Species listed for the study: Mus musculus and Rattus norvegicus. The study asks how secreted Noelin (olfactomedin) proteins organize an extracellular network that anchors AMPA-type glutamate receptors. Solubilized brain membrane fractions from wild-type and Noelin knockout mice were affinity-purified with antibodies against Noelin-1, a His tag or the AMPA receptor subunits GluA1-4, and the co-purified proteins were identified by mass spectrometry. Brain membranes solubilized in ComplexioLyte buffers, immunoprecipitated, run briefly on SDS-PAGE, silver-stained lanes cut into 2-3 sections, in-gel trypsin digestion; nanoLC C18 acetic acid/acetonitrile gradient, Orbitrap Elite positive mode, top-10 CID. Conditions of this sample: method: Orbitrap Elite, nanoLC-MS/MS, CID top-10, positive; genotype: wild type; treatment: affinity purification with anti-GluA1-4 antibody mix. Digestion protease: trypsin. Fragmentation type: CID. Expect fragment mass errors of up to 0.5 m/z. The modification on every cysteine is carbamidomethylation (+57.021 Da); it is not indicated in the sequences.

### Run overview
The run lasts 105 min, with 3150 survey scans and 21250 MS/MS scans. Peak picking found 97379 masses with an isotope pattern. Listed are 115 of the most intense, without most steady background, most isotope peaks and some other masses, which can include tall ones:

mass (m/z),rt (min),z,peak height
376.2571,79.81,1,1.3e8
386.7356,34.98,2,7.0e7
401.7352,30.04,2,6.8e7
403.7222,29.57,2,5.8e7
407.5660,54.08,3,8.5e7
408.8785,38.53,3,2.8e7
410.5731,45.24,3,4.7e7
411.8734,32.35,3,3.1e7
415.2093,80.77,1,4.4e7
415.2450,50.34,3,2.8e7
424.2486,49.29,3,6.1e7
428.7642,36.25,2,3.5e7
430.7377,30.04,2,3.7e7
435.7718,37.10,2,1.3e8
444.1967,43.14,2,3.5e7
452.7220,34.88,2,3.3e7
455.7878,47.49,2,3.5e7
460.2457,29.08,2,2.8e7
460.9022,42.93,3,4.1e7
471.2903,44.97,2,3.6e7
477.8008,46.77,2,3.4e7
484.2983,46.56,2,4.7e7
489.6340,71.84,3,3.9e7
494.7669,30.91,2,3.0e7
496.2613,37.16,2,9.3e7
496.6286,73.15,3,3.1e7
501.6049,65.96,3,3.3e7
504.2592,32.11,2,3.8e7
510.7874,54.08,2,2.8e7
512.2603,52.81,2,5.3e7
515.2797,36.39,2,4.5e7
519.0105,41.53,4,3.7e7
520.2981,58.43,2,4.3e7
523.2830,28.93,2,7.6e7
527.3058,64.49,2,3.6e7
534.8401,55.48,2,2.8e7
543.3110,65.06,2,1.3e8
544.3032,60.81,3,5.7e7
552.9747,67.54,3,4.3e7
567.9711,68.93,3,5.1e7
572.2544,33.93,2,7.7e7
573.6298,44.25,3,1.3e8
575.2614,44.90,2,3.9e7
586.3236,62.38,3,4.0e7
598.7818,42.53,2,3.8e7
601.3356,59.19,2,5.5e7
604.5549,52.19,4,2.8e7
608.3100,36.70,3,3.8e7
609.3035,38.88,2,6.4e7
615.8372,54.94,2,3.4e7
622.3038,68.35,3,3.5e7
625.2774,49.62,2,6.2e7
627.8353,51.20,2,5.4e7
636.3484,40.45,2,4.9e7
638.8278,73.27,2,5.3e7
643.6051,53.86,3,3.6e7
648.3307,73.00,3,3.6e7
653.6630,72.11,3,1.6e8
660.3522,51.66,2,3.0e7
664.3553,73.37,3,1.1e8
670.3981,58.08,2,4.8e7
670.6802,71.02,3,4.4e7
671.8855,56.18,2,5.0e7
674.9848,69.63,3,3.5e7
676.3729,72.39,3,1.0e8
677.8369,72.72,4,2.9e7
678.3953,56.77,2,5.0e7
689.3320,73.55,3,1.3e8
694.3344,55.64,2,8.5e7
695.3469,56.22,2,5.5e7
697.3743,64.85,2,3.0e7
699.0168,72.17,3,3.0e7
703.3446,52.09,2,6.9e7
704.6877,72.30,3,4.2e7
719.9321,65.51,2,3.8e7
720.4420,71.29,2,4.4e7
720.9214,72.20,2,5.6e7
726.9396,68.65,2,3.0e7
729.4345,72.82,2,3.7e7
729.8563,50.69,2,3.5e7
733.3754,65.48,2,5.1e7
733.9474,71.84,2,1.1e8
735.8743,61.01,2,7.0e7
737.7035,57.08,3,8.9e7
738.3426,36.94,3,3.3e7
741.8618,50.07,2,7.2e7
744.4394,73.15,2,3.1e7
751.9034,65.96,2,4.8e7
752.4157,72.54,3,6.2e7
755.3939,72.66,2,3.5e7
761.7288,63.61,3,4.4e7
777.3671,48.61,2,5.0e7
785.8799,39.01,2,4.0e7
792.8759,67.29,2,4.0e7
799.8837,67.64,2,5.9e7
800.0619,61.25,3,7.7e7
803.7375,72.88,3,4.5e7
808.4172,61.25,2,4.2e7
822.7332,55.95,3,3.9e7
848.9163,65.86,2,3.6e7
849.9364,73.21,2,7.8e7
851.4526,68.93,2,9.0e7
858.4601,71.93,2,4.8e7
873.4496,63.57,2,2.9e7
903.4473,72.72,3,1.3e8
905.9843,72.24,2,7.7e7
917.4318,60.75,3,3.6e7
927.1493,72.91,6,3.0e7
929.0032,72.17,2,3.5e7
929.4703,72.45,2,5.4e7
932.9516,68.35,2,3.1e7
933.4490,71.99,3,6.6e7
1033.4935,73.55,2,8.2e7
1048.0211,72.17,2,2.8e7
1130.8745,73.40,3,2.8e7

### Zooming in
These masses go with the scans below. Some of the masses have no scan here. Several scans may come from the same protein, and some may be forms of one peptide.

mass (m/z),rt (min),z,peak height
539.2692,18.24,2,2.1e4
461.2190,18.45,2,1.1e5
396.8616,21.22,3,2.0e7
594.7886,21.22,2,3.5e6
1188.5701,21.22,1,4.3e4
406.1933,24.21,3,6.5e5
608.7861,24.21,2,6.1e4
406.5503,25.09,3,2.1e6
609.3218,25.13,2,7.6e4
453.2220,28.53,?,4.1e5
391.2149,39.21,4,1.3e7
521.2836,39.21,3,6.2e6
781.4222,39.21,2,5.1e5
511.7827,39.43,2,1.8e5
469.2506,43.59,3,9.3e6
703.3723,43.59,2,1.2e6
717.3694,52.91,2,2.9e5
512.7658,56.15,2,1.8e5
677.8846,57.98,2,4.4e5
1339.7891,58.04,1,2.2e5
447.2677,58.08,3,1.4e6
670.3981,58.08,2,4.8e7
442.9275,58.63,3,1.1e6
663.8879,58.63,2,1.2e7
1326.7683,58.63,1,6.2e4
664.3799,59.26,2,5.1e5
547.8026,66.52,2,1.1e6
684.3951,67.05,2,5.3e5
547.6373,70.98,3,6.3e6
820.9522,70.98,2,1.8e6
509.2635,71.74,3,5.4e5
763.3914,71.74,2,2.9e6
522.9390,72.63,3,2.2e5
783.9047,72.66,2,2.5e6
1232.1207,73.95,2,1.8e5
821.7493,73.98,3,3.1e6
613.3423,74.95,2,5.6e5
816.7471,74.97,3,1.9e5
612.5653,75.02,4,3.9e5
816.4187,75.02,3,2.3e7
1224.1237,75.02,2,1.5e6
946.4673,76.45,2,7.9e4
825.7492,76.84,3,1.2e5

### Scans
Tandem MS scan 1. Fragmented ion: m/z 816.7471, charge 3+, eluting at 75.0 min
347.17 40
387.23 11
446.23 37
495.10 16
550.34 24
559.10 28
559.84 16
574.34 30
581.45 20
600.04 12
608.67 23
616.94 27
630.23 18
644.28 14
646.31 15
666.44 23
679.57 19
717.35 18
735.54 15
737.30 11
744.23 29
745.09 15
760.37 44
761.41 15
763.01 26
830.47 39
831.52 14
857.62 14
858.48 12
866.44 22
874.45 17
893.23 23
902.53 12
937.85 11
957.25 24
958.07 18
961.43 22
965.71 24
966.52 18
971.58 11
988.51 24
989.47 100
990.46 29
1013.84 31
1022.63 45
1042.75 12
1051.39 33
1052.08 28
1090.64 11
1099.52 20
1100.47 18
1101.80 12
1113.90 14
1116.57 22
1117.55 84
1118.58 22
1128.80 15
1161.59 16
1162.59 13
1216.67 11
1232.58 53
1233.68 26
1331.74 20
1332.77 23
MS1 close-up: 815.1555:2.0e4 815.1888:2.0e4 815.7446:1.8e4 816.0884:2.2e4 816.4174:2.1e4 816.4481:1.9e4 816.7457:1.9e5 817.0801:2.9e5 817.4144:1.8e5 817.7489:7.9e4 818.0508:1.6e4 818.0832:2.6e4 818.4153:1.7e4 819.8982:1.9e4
Candidates, best first:
#1 GFSILQAIMEAAVQN(+0.98)NWQVTAR 75%
#2 GFSILQAIMEAAVQNN(+0.98)WQVTAR 20%
Identified fragments for the leading candidate: 989.47 [y8] | 1117.55 [y9] | 1232.58 [b12] | 1022.63 [y18 2+] | 760.37 [y6] | 347.17 [y3] | 830.47 [b8] | 446.23 [y4] | 1051.39 [b19 2+] | 574.34 [y5] | 744.23 [y13 2+] | 990.46 [y8 isotope] | 616.94 [b12 2+] | 1233.68 [b12 isotope] | 666.44 [b13 2+] | 961.43 [b9] | 866.44 [y15 2+] | 1118.58 [y9 isotope] | 1099.52 [y9-H2O] | 581.45 [b11 2+] | 1331.74 [b13] | 717.35 [b7] | 874.45 [y7] | 1161.59 [b11] | 761.41 [y6 isotope] | 646.31 [b6] | 831.52 [b8 isotope] | 644.28 [y11 2+] | 1162.59 [b11 isotope] | 1216.67 [y10] | 1090.64 [b10] | 937.85 [b17 2+]

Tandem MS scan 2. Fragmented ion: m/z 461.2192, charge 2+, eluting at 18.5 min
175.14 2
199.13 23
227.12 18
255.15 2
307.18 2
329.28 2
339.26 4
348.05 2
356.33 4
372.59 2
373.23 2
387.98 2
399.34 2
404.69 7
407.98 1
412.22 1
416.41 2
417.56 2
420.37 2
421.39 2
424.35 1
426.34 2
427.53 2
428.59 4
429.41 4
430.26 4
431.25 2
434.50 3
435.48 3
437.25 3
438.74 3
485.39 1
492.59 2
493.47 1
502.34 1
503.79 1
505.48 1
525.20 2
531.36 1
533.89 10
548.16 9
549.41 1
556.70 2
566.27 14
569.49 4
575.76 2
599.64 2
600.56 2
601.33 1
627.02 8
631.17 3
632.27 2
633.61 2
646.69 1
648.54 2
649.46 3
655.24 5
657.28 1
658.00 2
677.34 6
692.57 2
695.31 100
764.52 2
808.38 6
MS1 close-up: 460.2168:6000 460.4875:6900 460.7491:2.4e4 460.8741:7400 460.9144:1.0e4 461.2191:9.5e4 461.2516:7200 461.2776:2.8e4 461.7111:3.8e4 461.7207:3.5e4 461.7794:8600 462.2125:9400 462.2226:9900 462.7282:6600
Candidates, best first:
#1 IIEEM(+15.99)DR 99%
Identified fragments: 695.31 [y5] | 199.13 [a2] | 227.12 [b2] | 566.27 [y4] | 548.16 [y4-H2O] | 404.69 [y6 2+] | 677.34 [y5-H2O] | 808.38 [y6] | 356.33 [b3] | 437.25 [y3]

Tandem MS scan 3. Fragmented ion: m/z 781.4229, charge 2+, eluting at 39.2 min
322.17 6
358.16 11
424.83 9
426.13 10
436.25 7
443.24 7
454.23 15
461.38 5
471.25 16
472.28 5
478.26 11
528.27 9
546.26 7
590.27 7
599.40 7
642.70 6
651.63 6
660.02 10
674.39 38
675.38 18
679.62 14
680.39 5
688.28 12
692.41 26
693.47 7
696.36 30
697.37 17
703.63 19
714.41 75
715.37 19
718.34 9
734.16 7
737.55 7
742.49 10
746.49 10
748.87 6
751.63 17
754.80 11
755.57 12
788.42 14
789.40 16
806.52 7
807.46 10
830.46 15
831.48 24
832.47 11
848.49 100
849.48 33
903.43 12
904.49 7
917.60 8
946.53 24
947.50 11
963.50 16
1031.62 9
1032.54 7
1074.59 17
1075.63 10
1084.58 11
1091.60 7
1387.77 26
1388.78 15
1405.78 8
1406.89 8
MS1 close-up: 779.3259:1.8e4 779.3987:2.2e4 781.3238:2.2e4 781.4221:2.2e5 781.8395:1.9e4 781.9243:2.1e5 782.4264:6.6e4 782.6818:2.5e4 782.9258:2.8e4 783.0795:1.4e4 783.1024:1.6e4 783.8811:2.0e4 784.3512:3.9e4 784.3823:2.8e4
Candidates, best first:
#1 SVGNIKDIQEFRR 99%
Identified fragments: 848.49 [y6] | 714.41 [b7] | 849.48 [y6 isotope] | 696.36 [b7-H2O] | 1387.77 [b12] | 831.48 [y6-NH3] | 946.53 [y7-NH3] | 715.37 [b7 isotope] | 1074.59 [y8-NH3] | 471.25 [b5] | 963.50 [y7] | 1388.78 [b12 isotope] | 454.23 [b5-NH3] | 830.46 [y6-H2O] | 1084.58 [b10] | 832.47 [y6-NH3 isotope] | 358.16 [b4] | 947.50 [y7-NH3 isotope] | 478.26 [y3] | 660.02 [y10 2+] | 1075.63 [y8-NH3 isotope] | 424.83 [y6 2+] | 718.34 [y5-NH3] | 443.24 [a5] | 546.26 [y8 2+] | 599.40 [b6] | 1091.60 [y8] | 590.27 [y4-NH3] | 461.38 [y3-NH3] | 472.28 [b5 isotope]

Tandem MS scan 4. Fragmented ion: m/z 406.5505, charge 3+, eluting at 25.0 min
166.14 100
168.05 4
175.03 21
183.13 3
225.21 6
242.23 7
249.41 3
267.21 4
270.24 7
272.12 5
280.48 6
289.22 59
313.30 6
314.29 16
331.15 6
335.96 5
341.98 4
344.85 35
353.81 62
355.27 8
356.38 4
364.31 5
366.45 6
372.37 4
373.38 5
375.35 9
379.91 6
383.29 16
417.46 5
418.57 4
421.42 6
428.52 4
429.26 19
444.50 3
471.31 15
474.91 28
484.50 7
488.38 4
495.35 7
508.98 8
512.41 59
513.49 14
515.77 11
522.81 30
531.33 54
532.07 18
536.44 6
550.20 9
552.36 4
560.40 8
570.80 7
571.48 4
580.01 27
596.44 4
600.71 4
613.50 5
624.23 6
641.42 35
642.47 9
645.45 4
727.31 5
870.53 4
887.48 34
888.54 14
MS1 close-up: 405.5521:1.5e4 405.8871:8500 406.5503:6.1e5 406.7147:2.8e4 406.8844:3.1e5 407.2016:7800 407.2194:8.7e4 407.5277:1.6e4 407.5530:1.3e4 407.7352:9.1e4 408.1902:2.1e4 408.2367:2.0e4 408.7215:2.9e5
Candidates, best first:
#1 RIIEEMDRR 99%
Identified fragments: 166.14 [y2 2+] | 353.81 [y5 2+] | 512.41 [b4] | 289.22 [y4 2+] | 531.33 [y8 2+] | 344.85 [y5-H2O 2+] | 641.42 [b5] | 887.48 [b7] | 474.91 [y7 2+] | 175.03 [y1] | 429.26 [y3-NH3] | 314.29 [y2-NH3] | 383.29 [b3] | 513.49 [b4 isotope] | 888.54 [b7 isotope] | 642.47 [b5 isotope] | 495.35 [b4-NH3] | 270.24 [b2] | 242.23 [a2] | 313.30 [y2-H2O]

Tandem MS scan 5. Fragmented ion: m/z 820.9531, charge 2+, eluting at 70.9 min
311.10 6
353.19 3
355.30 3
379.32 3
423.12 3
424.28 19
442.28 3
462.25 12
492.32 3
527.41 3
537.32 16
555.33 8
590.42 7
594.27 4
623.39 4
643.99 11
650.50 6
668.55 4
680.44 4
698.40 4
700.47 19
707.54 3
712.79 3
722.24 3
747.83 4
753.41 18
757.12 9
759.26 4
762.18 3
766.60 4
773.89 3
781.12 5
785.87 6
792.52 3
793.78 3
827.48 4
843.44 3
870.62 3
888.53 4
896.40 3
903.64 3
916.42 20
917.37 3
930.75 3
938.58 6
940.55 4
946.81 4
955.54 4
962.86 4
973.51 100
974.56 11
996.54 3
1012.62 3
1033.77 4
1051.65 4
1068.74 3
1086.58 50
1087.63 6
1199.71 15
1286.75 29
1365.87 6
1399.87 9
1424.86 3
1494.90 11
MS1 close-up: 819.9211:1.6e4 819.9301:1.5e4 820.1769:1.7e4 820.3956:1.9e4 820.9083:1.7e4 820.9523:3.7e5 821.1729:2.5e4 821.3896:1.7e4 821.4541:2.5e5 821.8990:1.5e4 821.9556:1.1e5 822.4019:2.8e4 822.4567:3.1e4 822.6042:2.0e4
Candidates, best first:
#1 GAILSLLGYYKWEK 99%
Identified fragments: 973.51 [y7] | 1086.58 [y8] | 1286.75 [y10] | 916.42 [y6] | 424.28 [b5-H2O] | 700.47 [y11 2+] | 753.41 [y5] | 537.32 [b6-H2O] | 1199.71 [y9] | 462.25 [y3] | 643.99 [y10 2+] | 1494.90 [b13 or y12-H2O] | 974.56 [y7 isotope] | 757.12 [y12 2+] | 1399.87 [y11] | 555.33 [b6] | 590.42 [y4] | 1365.87 [b12] | 1087.63 [y8 isotope] | 650.50 [b7-H2O] | 668.55 [b7] | 888.53 [b9] | 955.54 [y7-H2O] | 1051.65 [b10] | 527.41 [a6] | 442.28 [b5] | 870.62 [b9-H2O] | 707.54 [b8-H2O] | 355.30 [b4] | 792.52 [y13 2+] | 917.37 [y6 isotope]

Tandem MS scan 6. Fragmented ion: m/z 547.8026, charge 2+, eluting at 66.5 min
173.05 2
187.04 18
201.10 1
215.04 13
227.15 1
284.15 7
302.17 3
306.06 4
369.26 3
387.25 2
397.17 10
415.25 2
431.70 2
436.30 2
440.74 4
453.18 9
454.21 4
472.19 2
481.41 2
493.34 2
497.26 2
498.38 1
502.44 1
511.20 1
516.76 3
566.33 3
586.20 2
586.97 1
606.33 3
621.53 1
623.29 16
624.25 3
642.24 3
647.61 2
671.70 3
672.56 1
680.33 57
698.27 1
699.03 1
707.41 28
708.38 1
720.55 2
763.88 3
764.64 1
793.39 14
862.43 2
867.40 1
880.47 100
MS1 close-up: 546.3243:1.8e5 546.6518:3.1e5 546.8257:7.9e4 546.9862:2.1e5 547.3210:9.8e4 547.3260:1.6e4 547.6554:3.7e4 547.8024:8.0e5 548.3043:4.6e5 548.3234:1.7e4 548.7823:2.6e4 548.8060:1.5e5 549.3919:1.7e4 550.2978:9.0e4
Candidates, best first:
#1 TISIGGLFMR 99%
Identified fragments: 880.47 [y8] | 680.33 [y6] | 187.04 [a2] | 623.29 [y5] | 793.39 [y7] | 215.04 [b2] | 397.17 [b4-H2O] | 453.18 [y3] | 284.15 [b3-H2O] | 440.74 [y8 2+] | 306.06 [y2] | 302.17 [b3] | 606.33 [y5-NH3] | 566.33 [y4] | 642.24 [b7] | 436.30 [y3-NH3] | 862.43 [y8-H2O] | 415.25 [b4] | 472.19 [b5]

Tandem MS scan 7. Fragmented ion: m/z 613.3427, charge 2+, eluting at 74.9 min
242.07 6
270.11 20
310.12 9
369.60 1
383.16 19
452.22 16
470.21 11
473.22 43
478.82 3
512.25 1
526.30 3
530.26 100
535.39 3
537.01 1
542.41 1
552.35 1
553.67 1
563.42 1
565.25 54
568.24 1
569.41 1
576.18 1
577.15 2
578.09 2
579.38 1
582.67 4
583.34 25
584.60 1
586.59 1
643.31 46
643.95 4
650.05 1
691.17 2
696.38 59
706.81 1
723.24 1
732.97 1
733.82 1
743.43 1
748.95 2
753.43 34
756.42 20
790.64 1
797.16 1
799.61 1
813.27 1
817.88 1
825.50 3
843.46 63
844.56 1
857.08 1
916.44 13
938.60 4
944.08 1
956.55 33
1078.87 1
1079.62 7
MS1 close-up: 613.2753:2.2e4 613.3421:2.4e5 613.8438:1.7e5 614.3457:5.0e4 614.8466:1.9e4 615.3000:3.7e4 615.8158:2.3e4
Candidates, best first:
#1 (+27.99)-GAILSLLGYYK 90%
Identified fragments: 530.26 [y4] | 843.46 [y7] | 696.38 [b7] | 565.25 [b6-H2O] | 643.31 [y5] | 473.22 [y3] | 753.43 [b8] | 956.55 [y8] | 583.34 [b6] | 756.42 [y6] | 270.11 [b3] | 383.16 [b4] | 452.22 [b5-H2O] | 916.44 [b9] | 470.21 [b5] | 310.12 [y2] | 1079.62 [b10] | 242.07 [a3] | 938.60 [y8-H2O] | 526.30 [y9-H2O 2+] | 825.50 [y7-H2O] | 535.39 [y9 2+] | 478.82 [y8 2+] | 844.56 [y7 isotope]

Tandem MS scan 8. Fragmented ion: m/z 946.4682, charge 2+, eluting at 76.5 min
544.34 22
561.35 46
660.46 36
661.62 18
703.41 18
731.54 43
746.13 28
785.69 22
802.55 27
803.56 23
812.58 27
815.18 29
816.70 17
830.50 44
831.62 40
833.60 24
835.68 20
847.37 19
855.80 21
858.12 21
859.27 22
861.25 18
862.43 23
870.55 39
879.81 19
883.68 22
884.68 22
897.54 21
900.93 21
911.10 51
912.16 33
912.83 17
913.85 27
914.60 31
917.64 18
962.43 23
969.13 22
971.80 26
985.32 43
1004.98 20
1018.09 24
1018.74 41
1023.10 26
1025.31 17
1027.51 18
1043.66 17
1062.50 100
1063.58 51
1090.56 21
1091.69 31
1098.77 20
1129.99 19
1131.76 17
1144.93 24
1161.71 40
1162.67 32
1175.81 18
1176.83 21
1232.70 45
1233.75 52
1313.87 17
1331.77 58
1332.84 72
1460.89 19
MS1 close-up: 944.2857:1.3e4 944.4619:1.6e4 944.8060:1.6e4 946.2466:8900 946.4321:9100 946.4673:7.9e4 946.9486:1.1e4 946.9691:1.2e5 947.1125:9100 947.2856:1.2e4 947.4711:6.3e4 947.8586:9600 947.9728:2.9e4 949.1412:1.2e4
Candidates, best first:
#1 GFSILQAIMEAAVQNNW 80%
Identified fragments: 1062.50 [y9] | 1331.77 [b13] | 1063.58 [y9 isotope] | 561.35 [y4] | 1232.70 [b12] | 830.50 [b8] | 731.54 [y6] | 1161.71 [b11] | 660.46 [y5] | 1162.67 [b11 isotope] | 802.55 [y7] | 812.58 [b8-H2O] | 544.34 [y4-NH3] | 1090.56 [b10] | 1175.81 [y10] | 661.62 [y5 isotope] | 1313.87 [b13-H2O]

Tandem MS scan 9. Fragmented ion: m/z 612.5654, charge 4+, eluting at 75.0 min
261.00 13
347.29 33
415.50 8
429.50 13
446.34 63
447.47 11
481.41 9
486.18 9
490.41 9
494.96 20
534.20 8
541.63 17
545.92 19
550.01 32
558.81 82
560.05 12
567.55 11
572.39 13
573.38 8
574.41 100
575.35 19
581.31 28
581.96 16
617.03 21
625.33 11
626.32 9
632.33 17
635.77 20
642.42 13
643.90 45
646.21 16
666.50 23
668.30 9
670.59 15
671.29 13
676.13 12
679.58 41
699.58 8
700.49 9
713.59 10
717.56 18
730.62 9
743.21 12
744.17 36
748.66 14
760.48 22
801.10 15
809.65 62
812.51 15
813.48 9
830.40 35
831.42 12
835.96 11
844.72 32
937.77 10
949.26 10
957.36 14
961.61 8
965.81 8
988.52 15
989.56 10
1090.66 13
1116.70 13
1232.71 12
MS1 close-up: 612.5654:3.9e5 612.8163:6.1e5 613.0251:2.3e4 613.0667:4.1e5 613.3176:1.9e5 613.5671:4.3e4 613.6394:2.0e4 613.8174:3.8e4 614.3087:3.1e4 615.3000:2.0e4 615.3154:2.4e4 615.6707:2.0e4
Candidates, best first:
#1 GFSILQAIMEAAVQNNWQVTAR 99%
Identified fragments: 574.41 [y5] | 558.81 [y9 2+] | 446.34 [y4] | 809.65 [y14 2+] | 643.90 [y11 2+] | 679.58 [y12 2+] | 744.17 [y13 2+] | 830.40 [b8] | 347.29 [y3] | 844.72 [b16 2+] | 581.31 [b11 2+] | 666.50 [b13 2+] | 760.48 [y6] | 617.03 [b12 2+] | 494.96 [y8 2+] | 575.35 [y5 isotope] | 717.56 [b7] | 812.51 [b8-H2O] | 988.52 [y8] | 572.39 [b11-H2O 2+] | 1116.70 [y9] | 1090.66 [b10] | 1232.71 [b12] | 831.42 [b8 isotope] | 447.47 [y4 isotope] | 937.77 [b17 2+] | 989.56 [y8 isotope] | 730.62 [b14 2+] | 490.41 [a5] | 965.81 [y17 2+] | 961.61 [b9]

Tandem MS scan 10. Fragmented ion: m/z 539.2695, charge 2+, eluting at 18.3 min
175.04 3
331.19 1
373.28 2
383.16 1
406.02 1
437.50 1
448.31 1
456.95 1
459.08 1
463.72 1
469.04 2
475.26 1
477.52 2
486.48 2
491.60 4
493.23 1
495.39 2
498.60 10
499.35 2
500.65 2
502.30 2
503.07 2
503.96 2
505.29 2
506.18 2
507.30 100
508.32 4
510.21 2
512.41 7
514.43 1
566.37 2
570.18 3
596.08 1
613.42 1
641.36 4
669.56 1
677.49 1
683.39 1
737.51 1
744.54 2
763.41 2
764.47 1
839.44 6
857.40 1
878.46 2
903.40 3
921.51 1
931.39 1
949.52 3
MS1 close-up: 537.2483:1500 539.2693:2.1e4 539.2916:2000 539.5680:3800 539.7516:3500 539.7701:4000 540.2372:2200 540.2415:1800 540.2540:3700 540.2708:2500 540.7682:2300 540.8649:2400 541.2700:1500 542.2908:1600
Relative to scan 4, the neutral mass is about 140.11 Da lighter. Recurring here: that scan's b4, b5 and y1.
Candidates, best first:
#1 RIIEEM(+15.99)DR 90%
Identified fragments: 512.41 [b4] | 641.36 [b5] | 175.04 [y1]

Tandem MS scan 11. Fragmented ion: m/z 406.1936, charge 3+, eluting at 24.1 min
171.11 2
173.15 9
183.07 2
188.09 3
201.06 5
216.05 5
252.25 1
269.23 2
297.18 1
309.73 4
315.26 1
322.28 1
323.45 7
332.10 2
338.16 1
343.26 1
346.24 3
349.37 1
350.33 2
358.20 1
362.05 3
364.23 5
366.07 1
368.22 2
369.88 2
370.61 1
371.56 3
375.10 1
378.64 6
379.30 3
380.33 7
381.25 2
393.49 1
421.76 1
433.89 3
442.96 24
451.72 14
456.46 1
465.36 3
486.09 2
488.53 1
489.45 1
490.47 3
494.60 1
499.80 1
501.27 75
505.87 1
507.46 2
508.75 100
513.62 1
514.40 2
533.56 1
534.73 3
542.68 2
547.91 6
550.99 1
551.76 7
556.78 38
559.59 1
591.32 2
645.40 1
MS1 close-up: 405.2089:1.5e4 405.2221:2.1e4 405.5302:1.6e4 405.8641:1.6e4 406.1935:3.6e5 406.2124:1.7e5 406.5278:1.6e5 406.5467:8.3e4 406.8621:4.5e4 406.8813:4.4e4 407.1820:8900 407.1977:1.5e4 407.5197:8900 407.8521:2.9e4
Candidates, best first:
#1 NTVQEHS(+27.99)AFR 85%
Identified fragments: 501.27 [y8 2+] | 442.96 [y7-H2O 2+ or b4] | 451.72 [y7 2+] | 551.76 [y9 2+] | 216.05 [b2] | 188.09 [a2]

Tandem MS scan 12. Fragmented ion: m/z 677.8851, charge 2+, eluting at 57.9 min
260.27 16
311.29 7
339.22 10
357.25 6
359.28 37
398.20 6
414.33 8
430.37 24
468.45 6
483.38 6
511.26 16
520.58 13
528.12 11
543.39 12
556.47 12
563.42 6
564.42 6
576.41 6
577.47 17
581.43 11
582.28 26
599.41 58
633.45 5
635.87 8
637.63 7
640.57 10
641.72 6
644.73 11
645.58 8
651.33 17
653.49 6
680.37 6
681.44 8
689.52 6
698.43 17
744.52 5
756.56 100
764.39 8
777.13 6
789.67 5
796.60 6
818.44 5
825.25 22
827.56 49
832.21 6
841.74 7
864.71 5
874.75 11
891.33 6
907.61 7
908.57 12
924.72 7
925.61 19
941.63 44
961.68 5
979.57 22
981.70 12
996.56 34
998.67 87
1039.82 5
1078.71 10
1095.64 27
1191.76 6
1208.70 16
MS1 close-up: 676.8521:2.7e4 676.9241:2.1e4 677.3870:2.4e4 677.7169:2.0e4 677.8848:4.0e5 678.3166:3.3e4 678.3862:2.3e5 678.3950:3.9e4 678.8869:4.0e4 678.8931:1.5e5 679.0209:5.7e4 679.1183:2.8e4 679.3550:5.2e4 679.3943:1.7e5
Candidates, best first:
#1 GS(+27.99)ALGNAVNLAVLK 70%
#2 (+27.99)-GSALGNAVNLAVLK 10%
Identified fragments for the leading candidate: 756.56 [y7] | 998.67 [y10] | 599.41 [b7] | 827.56 [y8] | 941.63 [y9] | 359.28 [y3] | 996.56 [b11] | 1095.64 [b12] | 582.28 [b7-NH3] | 430.37 [y4] | 979.57 [b11-NH3] | 925.61 [b10] | 698.43 [b8] | 511.26 [b6-NH3] | 1208.70 [b13] | 260.27 [y2] | 556.47 [y11 2+] | 981.70 [y10-NH3] | 908.57 [b10-NH3] | 543.39 [y5] | 1078.71 [b12-NH3] | 640.57 [y13-H2O 2+ or y6-NH3] | 339.22 [b4-H2O] | 681.44 [b8-NH3] | 414.33 [b5 or y8 2+] | 907.61 [b10-H2O] | 357.25 [b4] | 1191.76 [b13-NH3] | 680.37 [b8-H2O]

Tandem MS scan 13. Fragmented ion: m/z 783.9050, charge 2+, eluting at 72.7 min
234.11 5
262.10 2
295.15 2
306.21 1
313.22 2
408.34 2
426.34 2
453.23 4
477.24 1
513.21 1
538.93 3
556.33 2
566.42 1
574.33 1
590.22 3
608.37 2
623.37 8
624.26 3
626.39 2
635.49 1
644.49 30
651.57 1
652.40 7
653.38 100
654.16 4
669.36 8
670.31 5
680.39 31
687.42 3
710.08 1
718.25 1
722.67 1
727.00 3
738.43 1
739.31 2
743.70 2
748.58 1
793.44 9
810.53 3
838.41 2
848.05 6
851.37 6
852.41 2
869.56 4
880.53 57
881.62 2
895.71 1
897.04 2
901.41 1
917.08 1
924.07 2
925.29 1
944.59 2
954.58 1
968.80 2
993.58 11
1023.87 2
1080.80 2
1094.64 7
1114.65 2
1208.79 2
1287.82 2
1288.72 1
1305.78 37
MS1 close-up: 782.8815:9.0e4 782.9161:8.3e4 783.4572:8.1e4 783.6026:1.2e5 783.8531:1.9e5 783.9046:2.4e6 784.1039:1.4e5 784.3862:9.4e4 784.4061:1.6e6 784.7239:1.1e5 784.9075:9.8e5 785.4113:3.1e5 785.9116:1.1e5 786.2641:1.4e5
Relative to scan 6, the neutral mass is about 472.20 Da heavier. The peaks in common include scan 6's y2, y3, y5, y6, y7 and y8. Moved by the same mass: scan 6's b2 to 687.42 (b7 here), b5 to 944.59 (b10 here), b7 to 1114.65 (b12 here).
Candidates, best first:
#1 GGFPNTISIGGLFMR 99%
Identified fragments: 653.38 [y12 2+] | 880.53 [y8] | 1305.78 [y12] | 680.39 [y6] | 644.49 [y12-H2O 2+] | 993.58 [y9] | 793.44 [y7] | 623.37 [y5] | 669.36 [b7-H2O] | 1094.64 [y10] | 234.11 [a3] | 453.23 [y3] | 869.56 [b9-H2O] | 538.93 [y10-H2O 2+] | 727.00 [y13 2+] | 624.26 [y5 isotope] | 687.42 [b7] | 1287.82 [y12-H2O] | 262.10 [b3] | 944.59 [b10] | 1208.79 [y11] | 881.62 [y8 isotope] | 1114.65 [b12] | 306.21 [y2]

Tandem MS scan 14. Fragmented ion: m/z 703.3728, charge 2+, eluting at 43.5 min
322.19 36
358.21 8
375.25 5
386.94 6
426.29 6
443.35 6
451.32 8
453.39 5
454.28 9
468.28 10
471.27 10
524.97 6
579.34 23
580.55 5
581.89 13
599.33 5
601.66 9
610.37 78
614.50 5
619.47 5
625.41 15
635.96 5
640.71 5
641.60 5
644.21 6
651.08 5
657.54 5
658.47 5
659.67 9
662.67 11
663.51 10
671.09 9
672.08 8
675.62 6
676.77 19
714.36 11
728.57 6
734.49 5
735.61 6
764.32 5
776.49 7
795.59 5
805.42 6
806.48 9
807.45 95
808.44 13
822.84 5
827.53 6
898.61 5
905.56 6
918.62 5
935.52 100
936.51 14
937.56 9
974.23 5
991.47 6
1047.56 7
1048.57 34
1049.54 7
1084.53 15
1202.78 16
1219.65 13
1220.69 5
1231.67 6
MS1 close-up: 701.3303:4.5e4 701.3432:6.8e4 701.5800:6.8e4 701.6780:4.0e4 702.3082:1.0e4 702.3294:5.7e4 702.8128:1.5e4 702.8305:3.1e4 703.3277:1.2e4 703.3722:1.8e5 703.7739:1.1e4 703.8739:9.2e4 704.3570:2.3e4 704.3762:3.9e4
Compared with scan 3, this peptide measures about 156.10 Da lighter. Shared peaks include scan 3's b4, b5, b6, b7 and b10. Moved by the same mass, divided by the ion's charge: that scan's b12 to 1231.67 (b11 here), y3 to 322.19 (y2 here), y7 to 807.45 (y6 here), y8 to 935.52 (y7 here), y8 2+ to 468.28 (y7 2+ here).
Candidates, best first:
#1 SVGNIKDIQEFR 99%
Identified fragments: 935.52 [y7] | 807.45 [y6] | 610.37 [y10 2+] | 322.19 [y2] | 1048.57 [y8] | 579.34 [y4] | 1084.53 [b10] | 936.51 [y7 isotope] | 581.89 [y9 2+] | 1219.65 [y10] | 808.44 [y6 isotope] | 714.36 [b7] | 468.28 [y7 2+] | 471.27 [b5] | 454.28 [b5-NH3] | 451.32 [y3] | 358.21 [b4] | 1049.54 [y8 isotope] | 1231.67 [b11] | 524.97 [y8 2+] | 827.53 [b8] | 443.35 [a5] | 599.33 [b6] | 453.39 [b5-H2O] | 1220.69 [y10 isotope]

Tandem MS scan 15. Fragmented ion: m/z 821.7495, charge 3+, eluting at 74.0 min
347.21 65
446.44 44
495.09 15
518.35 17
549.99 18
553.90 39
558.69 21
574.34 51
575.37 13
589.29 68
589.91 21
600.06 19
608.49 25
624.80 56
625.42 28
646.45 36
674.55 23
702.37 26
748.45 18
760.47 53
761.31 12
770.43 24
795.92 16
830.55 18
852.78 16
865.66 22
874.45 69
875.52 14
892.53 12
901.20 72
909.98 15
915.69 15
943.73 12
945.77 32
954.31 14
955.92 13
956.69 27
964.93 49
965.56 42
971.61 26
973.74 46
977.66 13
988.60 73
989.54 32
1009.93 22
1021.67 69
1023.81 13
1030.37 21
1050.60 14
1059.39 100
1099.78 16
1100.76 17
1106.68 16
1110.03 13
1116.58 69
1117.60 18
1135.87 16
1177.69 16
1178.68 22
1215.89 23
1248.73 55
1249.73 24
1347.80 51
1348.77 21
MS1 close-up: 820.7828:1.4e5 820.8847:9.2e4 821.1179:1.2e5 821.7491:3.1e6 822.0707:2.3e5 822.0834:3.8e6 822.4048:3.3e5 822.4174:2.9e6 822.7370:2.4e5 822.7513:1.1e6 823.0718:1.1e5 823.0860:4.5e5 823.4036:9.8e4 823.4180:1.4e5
Compared with scan 9, this peptide measures about 15.99 Da heavier. The peaks in common include that scan's b8, y3, y4, y5, y6, y8 and y9. Shifted by that mass, divided by the ion's charge: that scan's b9 to 977.66, b10 to 1106.68, b11 2+ to 589.29, b12 to 1248.73, b12 2+ to 624.80.
Candidates, best first:
#1 GFSILQAIM(+15.99)EAAVQNNWQVTAR 99%
Identified fragments: 1059.39 [b19 2+] | 988.60 [y8] | 874.45 [y7] | 1116.58 [y9] | 589.29 [b11 2+] | 347.21 [y3] | 624.80 [b12 2+] | 1248.73 [b12] | 760.47 [y6] | 574.34 [y5] | 1347.80 [b13] | 973.74 [y17 2+] | 446.44 [y4] | 646.45 [b6] | 945.77 [b17 2+] | 989.54 [y8 isotope] | 608.49 [y10 2+] | 1249.73 [b12 isotope] | 674.55 [b13 2+] | 1030.37 [y18 2+] | 1348.77 [b13 isotope] | 830.55 [b8] | 1117.60 [y9 isotope] | 1100.76 [b20-H2O 2+] | 518.35 [b5] | 1177.69 [b11] | 1106.68 [b10] | 852.78 [b16 2+] | 875.52 [y7 isotope] | 575.37 [y5 isotope] | 977.66 [b9] | 761.31 [y6 isotope]

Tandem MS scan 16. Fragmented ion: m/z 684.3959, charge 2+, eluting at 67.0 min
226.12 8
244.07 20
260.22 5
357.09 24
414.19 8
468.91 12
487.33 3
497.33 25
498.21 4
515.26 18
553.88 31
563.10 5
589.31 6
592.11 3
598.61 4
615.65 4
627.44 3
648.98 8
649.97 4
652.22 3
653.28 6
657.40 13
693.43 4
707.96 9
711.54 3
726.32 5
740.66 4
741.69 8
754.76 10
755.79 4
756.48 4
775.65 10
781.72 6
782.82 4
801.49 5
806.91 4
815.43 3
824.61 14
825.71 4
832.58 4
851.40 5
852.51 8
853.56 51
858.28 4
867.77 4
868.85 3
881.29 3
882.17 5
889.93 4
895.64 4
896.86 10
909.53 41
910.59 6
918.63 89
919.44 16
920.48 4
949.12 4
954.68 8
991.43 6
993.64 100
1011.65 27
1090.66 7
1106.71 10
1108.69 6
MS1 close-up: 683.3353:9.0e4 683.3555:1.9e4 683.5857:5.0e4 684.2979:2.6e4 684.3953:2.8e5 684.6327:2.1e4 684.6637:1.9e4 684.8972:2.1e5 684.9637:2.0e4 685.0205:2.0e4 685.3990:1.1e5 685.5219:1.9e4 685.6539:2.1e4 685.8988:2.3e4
Candidates, best first:
#1 (+27.99)-GSALGTPVNLAVLK 70%
#2 GS(+27.99)ALGTPVNLAVLK 20%
Identified fragments for the leading candidate: 993.64 [y10-H2O] | 853.56 [y8] | 553.88 [y11-H2O 2+] | 1011.65 [y10] | 497.33 [b6-H2O or y10-H2O 2+] | 357.09 [b4] | 244.07 [b3] | 515.26 [b6] | 657.40 [y6] | 468.91 [y9-H2O 2+] | 1106.71 [y11-H2O] | 414.19 [b5] | 226.12 [b3-H2O] | 954.68 [y9] | 1090.66 [b12-H2O] | 1108.69 [b12] | 991.43 [b11-H2O] | 260.22 [y2] | 693.43 [b8-H2O] | 756.48 [y7] | 487.33 [a6]

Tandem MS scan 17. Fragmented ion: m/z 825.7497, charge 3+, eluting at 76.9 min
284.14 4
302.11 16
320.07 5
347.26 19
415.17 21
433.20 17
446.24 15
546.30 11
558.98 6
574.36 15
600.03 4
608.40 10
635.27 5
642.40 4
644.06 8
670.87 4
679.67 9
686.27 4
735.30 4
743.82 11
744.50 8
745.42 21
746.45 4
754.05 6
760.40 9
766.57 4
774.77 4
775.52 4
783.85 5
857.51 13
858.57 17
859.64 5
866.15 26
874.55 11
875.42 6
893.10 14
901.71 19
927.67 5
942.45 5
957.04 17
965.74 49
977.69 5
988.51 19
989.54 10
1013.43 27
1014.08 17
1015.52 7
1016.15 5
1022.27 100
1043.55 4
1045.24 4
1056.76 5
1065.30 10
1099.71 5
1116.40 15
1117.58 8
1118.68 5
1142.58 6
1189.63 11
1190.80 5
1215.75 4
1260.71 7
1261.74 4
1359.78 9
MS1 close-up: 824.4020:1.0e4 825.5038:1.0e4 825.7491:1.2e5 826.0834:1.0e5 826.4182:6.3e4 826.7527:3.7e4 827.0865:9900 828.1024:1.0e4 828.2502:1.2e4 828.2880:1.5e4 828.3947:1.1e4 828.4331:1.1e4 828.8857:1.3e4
Against scan 9, this peptide measures about 27.99 Da heavier. The peaks in common include scan 9's y5, y6, y8, y9 2+, y11 2+, y12 2+, y13 2+ and y17 2+. Shifted by that mass: that scan's b7 to 745.42, b12 to 1260.71.
Candidates, best first:
#1 (+27.99)-GFSILQAIMEAAVQNNWQVTAR 55%
#2 GFS(+27.99)ILQAIMEAAVQNNWQVTAR 30%
Identified fragments for the leading candidate: 1022.27 [y18 2+] | 965.74 [y17 2+] | 866.15 [y15 2+] | 745.42 [b7] | 415.17 [b4-H2O] | 901.71 [y16 2+] | 988.51 [y8] | 347.26 [y3] | 858.57 [b8 or b16 2+] | 433.20 [b4] | 302.11 [b3-H2O] | 446.24 [y4] | 574.36 [y5] | 874.55 [y7] | 546.30 [b5] | 743.82 [y13 2+] | 1189.63 [b11] | 608.40 [y10 2+] | 1065.30 [b19 2+] | 760.40 [y6] | 1359.78 [b13] | 679.67 [y12 2+] | 644.06 [y11 2+] | 1015.52 [b18 2+] | 1260.71 [b12] | 558.98 [y9 2+] | 875.42 [y7 isotope] | 942.45 [b17-H2O 2+] | 320.07 [b3] | 1190.80 [b11 isotope] | 1215.75 [y10] | 746.45 [b7 isotope] | 1261.74 [b12 isotope]

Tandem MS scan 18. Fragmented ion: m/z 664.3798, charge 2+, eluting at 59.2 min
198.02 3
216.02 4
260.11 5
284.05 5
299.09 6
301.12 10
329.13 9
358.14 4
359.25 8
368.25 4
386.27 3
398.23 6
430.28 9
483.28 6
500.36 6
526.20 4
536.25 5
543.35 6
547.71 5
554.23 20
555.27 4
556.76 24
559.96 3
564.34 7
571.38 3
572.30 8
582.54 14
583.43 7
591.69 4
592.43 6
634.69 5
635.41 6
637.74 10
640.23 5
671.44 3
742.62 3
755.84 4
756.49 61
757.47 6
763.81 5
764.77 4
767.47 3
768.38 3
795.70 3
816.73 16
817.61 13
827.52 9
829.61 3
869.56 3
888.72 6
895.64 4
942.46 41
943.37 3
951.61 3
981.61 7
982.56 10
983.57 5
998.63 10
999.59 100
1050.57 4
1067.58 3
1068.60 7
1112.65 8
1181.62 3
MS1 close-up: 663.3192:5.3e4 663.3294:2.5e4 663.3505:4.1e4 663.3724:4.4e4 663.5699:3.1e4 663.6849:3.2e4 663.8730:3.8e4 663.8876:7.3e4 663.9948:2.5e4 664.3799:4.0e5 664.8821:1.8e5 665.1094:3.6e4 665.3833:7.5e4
Candidates, best first:
#1 GSALGN(+0.98)AVNLAVLK 99%
Identified fragments: 999.59 [y10] | 756.49 [y7] | 942.46 [y9] | 556.76 [y11 2+] | 554.23 [b7-H2O] | 982.56 [y10-NH3] | 301.12 [a4] | 827.52 [y8] | 430.28 [y4] | 329.13 [b4] | 572.30 [b7] | 1112.65 [y11] | 359.25 [y3] | 981.61 [y10-H2O] | 1068.60 [b12] | 483.28 [b6-H2O] | 543.35 [y5] | 500.36 [y10 2+] | 592.43 [y12 2+] | 983.57 [y10-NH3 isotope] | 260.11 [y2] | 368.25 [b5-H2O] | 216.02 [b3] | 1050.57 [b12-H2O] | 358.14 [a5] | 386.27 [b5] | 1181.62 [b13] | 671.44 [b8] | 198.02 [b3-H2O] | 943.37 [y9 isotope]

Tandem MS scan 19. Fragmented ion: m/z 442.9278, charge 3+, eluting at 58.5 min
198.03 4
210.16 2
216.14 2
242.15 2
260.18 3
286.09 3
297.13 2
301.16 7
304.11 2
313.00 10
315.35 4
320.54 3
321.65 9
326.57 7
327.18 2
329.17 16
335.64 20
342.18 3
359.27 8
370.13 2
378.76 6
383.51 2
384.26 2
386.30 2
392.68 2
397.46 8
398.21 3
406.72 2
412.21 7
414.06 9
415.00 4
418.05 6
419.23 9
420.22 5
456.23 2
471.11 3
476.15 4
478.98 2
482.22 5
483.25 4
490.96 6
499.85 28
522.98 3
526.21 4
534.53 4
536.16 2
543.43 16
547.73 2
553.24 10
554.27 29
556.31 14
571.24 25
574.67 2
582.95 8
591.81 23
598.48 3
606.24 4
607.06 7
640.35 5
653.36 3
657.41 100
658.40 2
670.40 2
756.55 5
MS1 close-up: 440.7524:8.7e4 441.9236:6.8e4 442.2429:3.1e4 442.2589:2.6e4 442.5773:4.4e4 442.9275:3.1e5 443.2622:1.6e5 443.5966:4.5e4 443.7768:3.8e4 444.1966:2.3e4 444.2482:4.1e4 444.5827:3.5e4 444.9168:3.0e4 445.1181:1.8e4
Relative to scan 18, this peptide measures about 0.98 Da lighter. Recurring here: scan 18's b4, b5, y2, y3, y5, y7 and y11 2+.
Candidates, best first:
#1 GSALGNAVNLAVLK 99%
Identified fragments: 657.41 [y6] | 554.27 [b7-NH3] | 499.85 [y10 2+] | 571.24 [b7] | 591.81 [y12 2+] | 335.64 [b8 2+] | 543.43 [y5] | 329.17 [b4] | 556.31 [y11 2+] | 553.24 [b7-H2O] | 359.27 [y3] | 378.76 [y7 2+] | 640.35 [y6-NH3] | 756.55 [y7] | 482.22 [b6-H2O] | 198.03 [b3-H2O] | 260.18 [y2] | 342.18 [y3-NH3] | 386.30 [b5] | 658.40 [y6 isotope] | 670.40 [b8]

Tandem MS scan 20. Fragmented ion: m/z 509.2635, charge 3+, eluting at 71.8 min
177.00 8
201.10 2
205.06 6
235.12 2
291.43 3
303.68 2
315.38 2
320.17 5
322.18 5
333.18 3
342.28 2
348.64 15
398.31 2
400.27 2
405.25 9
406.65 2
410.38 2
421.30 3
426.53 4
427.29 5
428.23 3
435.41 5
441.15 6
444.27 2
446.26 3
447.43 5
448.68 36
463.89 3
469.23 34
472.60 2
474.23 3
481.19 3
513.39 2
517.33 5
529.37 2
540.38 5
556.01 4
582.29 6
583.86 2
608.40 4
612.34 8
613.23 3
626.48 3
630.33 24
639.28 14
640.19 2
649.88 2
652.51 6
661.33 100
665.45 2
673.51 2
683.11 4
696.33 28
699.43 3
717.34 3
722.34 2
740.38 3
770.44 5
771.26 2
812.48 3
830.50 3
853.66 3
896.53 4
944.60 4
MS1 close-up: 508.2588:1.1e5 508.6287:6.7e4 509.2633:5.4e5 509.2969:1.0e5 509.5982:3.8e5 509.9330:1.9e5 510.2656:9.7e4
Candidates, best first:
#1 GFPNTISIGGLFM(+15.99)R 99%
Identified fragments: 661.33 [y12 2+] | 448.68 [y8 2+] | 469.23 [y3] | 696.33 [y6] | 630.33 [b6] | 348.64 [y6 2+] | 639.28 [y5] | 405.25 [y7 2+] | 612.34 [b6-H2O] | 582.29 [y4] | 205.06 [b2] | 322.18 [y2] | 517.33 [b5] | 944.60 [b10] | 896.53 [y8] | 717.34 [b7] | 830.50 [b8] | 613.23 [b6-H2O isotope] | 640.19 [y5 isotope] | 444.27 [b9 2+]

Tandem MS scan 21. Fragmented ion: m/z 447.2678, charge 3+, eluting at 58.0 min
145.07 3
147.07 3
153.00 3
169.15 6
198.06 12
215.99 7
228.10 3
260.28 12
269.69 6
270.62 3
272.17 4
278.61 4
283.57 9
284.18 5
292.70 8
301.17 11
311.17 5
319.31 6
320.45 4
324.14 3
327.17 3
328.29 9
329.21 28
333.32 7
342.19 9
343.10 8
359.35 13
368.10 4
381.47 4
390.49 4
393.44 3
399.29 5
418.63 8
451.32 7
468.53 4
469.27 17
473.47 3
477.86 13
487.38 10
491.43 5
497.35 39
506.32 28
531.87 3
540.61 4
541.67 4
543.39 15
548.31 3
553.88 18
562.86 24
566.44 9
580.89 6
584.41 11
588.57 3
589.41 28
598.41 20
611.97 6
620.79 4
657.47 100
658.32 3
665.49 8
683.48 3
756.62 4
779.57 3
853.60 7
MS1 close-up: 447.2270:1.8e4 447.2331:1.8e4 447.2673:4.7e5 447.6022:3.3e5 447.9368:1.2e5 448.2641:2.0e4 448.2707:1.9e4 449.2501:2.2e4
Candidates, best first:
#1 GSALGTPVNLAVLK 99%
Identified fragments: 657.47 [y6] | 497.35 [y10-H2O 2+] | 506.32 [y10 2+] | 329.21 [b4] | 562.86 [y11 2+] | 598.41 [y12 2+] | 553.88 [y11-H2O 2+] | 469.27 [b6-H2O] | 543.39 [y5] | 359.35 [y3] | 477.86 [y9 2+] | 198.06 [b3-H2O] | 260.28 [y2] | 584.41 [b7] | 487.38 [b6] | 342.19 [b8 2+] | 292.70 [b7 2+] | 853.60 [y8] | 399.29 [b9 2+] | 491.43 [b11 2+] | 756.62 [y7] | 683.48 [b8] | 145.07 [b2] | 658.32 [y6 isotope]

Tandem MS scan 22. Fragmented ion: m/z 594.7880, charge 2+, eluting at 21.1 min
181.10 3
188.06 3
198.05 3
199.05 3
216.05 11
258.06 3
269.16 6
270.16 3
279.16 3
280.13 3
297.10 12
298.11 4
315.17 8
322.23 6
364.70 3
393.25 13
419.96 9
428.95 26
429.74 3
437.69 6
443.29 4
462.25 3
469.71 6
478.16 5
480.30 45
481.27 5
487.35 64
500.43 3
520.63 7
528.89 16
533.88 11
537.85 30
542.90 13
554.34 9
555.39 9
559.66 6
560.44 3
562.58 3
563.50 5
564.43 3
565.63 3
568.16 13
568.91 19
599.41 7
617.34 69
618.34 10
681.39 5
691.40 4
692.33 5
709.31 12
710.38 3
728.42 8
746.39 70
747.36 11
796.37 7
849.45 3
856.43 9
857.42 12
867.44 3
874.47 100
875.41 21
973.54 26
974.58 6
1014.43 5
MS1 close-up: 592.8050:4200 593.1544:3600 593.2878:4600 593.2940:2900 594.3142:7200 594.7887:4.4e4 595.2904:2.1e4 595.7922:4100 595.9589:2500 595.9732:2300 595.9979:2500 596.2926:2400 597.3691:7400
Against scan 11, this peptide measures about 28.00 Da lighter. The peaks in common include that scan's b2. Shifted by that mass, divided by the ion's charge: scan 11's y7 2+ to 437.69, y8 2+ to 487.35, y9 2+ to 537.85.
Candidates, best first:
#1 NTVQEHSAFR 99%
Identified fragments: 874.47 [y7] | 746.39 [y6] | 617.34 [y5] | 487.35 [y8 2+] | 480.30 [y4] | 537.85 [y9 2+] | 973.54 [y8] | 428.95 [y7-H2O 2+] | 875.41 [y7 isotope] | 528.89 [y9-H2O 2+] | 393.25 [y3] | 857.42 [y7-NH3] | 297.10 [b3-H2O] | 709.31 [b6] | 216.05 [b2] | 747.36 [y6 isotope] | 618.34 [y5 isotope] | 856.43 [y7-H2O] | 554.34 [b5-H2O] | 728.42 [y6-H2O] | 315.17 [b3] | 599.41 [y5-H2O] | 796.37 [b7] | 322.23 [y2] | 437.69 [y7 2+] | 974.58 [y8 isotope] | 481.27 [y4 isotope] | 692.33 [b6-NH3] | 1014.43 [b9] | 681.39 [a6] | 691.40 [b6-H2O] | 443.29 [b4] | 462.25 [y4-H2O] | 710.38 [b6 isotope] | 199.05 [b2-NH3] | 188.06 [a2] | 849.45 [b8-H2O] | 198.05 [b2-H2O] | 867.44 [b8]

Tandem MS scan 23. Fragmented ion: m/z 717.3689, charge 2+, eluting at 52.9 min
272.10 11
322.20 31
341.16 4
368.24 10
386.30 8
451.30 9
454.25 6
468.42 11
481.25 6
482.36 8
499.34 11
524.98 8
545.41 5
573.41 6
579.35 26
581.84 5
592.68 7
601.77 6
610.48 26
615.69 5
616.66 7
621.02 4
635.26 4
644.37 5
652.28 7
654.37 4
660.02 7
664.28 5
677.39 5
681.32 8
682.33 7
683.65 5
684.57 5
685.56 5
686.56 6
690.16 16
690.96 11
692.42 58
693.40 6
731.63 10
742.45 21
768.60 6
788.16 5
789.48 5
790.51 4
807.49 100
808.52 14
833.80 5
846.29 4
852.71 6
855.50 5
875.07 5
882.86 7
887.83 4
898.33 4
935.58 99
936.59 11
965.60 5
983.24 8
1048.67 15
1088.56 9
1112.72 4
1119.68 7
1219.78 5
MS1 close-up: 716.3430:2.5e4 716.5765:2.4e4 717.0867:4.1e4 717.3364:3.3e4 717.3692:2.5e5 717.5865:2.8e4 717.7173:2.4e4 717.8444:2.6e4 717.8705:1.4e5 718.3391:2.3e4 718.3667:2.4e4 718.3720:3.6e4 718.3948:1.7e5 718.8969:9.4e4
Candidates, best first:
#1 (+27.99)-SVGNIKDIQEFR 50%
#2 S(+27.99)VGNIKDIQEFR 40%
Identified fragments for the leading candidate: 807.49 [y6] | 935.58 [y7] | 692.42 [y5] | 322.20 [y2] | 579.35 [y4] | 610.48 [y10 2+ or b6-NH3] | 742.45 [b7] | 1048.67 [y8] | 808.52 [y6 isotope] | 468.42 [y7 2+] | 936.59 [y7 isotope] | 499.34 [b5] | 272.10 [b3] | 368.24 [b4-H2O] | 451.30 [y3] | 482.36 [b5-NH3] | 386.30 [b4] | 524.98 [y8 2+] | 660.02 [y11 2+] | 693.40 [y5 isotope] | 481.25 [b5-H2O] | 855.50 [b8] | 965.60 [b9-H2O] | 581.84 [y9 2+] | 1219.78 [y10] | 789.48 [y6-H2O] | 1112.72 [b10]

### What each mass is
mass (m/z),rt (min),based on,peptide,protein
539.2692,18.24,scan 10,RIIEEM(+15.99)DR,Gria3
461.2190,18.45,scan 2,IIEEM(+15.99)DR,Gria3
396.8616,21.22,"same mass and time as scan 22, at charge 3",NTVQEHSAFR,Gria3
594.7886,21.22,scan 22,NTVQEHSAFR,Gria3
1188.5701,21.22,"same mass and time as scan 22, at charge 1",NTVQEHSAFR,Gria3
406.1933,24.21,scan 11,NTVQEHS(+27.99)AFR,Gria3
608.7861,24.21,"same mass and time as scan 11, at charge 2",NTVQEHS(+27.99)AFR,Gria3
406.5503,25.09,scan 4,RIIEEMDRR,Gria3
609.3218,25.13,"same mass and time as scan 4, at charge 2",RIIEEMDRR,Gria3
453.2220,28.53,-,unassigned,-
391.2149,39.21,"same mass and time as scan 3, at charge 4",SVGNIKDIQEFRR,Gria3
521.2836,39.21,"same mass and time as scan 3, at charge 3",SVGNIKDIQEFRR,Gria3
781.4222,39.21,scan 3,SVGNIKDIQEFRR,Gria3
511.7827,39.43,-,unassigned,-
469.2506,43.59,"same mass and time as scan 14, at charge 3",SVGNIKDIQEFR,Gria3
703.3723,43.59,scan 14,SVGNIKDIQEFR,Gria3
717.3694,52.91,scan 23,(+27.99)-SVGNIKDIQEFR (site uncertain),Gria3
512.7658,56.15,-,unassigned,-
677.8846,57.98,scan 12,GS(+27.99)ALGNAVNLAVLK (site uncertain),a variant or close relative of Gria3
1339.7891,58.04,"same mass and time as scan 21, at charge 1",GSALGTPVNLAVLK,a variant or close relative of Gria3
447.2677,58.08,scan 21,GSALGTPVNLAVLK,a variant or close relative of Gria3
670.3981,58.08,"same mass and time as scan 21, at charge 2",GSALGTPVNLAVLK,a variant or close relative of Gria3
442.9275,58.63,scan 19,GSALGNAVNLAVLK,a variant or close relative of Gria3
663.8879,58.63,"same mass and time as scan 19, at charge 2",GSALGNAVNLAVLK,a variant or close relative of Gria3
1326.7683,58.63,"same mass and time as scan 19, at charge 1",GSALGNAVNLAVLK,a variant or close relative of Gria3
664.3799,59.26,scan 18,GSALGN(+0.98)AVNLAVLK,a variant or close relative of Gria3
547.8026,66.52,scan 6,TISIGGLFMR,Gria3
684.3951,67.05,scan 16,(+27.99)-GSALGTPVNLAVLK (site uncertain),a variant or close relative of Gria3
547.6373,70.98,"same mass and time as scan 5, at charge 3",GAILSLLGYYKWEK,Gria3
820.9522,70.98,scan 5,GAILSLLGYYKWEK,Gria3
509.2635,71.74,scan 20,GFPNTISIGGLFM(+15.99)R,Gria3
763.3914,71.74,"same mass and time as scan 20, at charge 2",GFPNTISIGGLFM(+15.99)R,Gria3
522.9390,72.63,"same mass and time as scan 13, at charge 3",GGFPNTISIGGLFMR,Gria3
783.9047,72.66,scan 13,GGFPNTISIGGLFMR,Gria3
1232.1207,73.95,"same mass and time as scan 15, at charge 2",GFSILQAIM(+15.99)EAAVQNNWQVTAR,Gria3
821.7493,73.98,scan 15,GFSILQAIM(+15.99)EAAVQNNWQVTAR,Gria3
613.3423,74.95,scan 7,(+27.99)-GAILSLLGYYK,Gria3
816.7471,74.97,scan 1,GFSILQAIMEAAVQN(+0.98)NWQVTAR (site uncertain),Gria3
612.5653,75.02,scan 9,GFSILQAIMEAAVQNNWQVTAR,Gria3
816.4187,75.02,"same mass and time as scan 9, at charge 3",GFSILQAIMEAAVQNNWQVTAR,Gria3
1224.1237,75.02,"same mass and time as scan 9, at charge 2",GFSILQAIMEAAVQNNWQVTAR,Gria3
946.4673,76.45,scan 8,GFSILQAIMEAAVQNNW (uncertain),"Gria3, if the peptide is right"
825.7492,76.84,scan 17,(+27.99)-GFSILQAIMEAAVQNNWQVTAR (site uncertain),Gria3

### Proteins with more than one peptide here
- Scans 1, 2, 3, 4, 5, 6, 7, 9, 10, 11, 12, 13, 14, 15, 16, 17, 18, 19, 20, 21, 22 and 23: 14 peptides of Glutamate receptor 3 (Gria3, Q9Z2W9) or of its close relatives. Scan 8 may belong here too.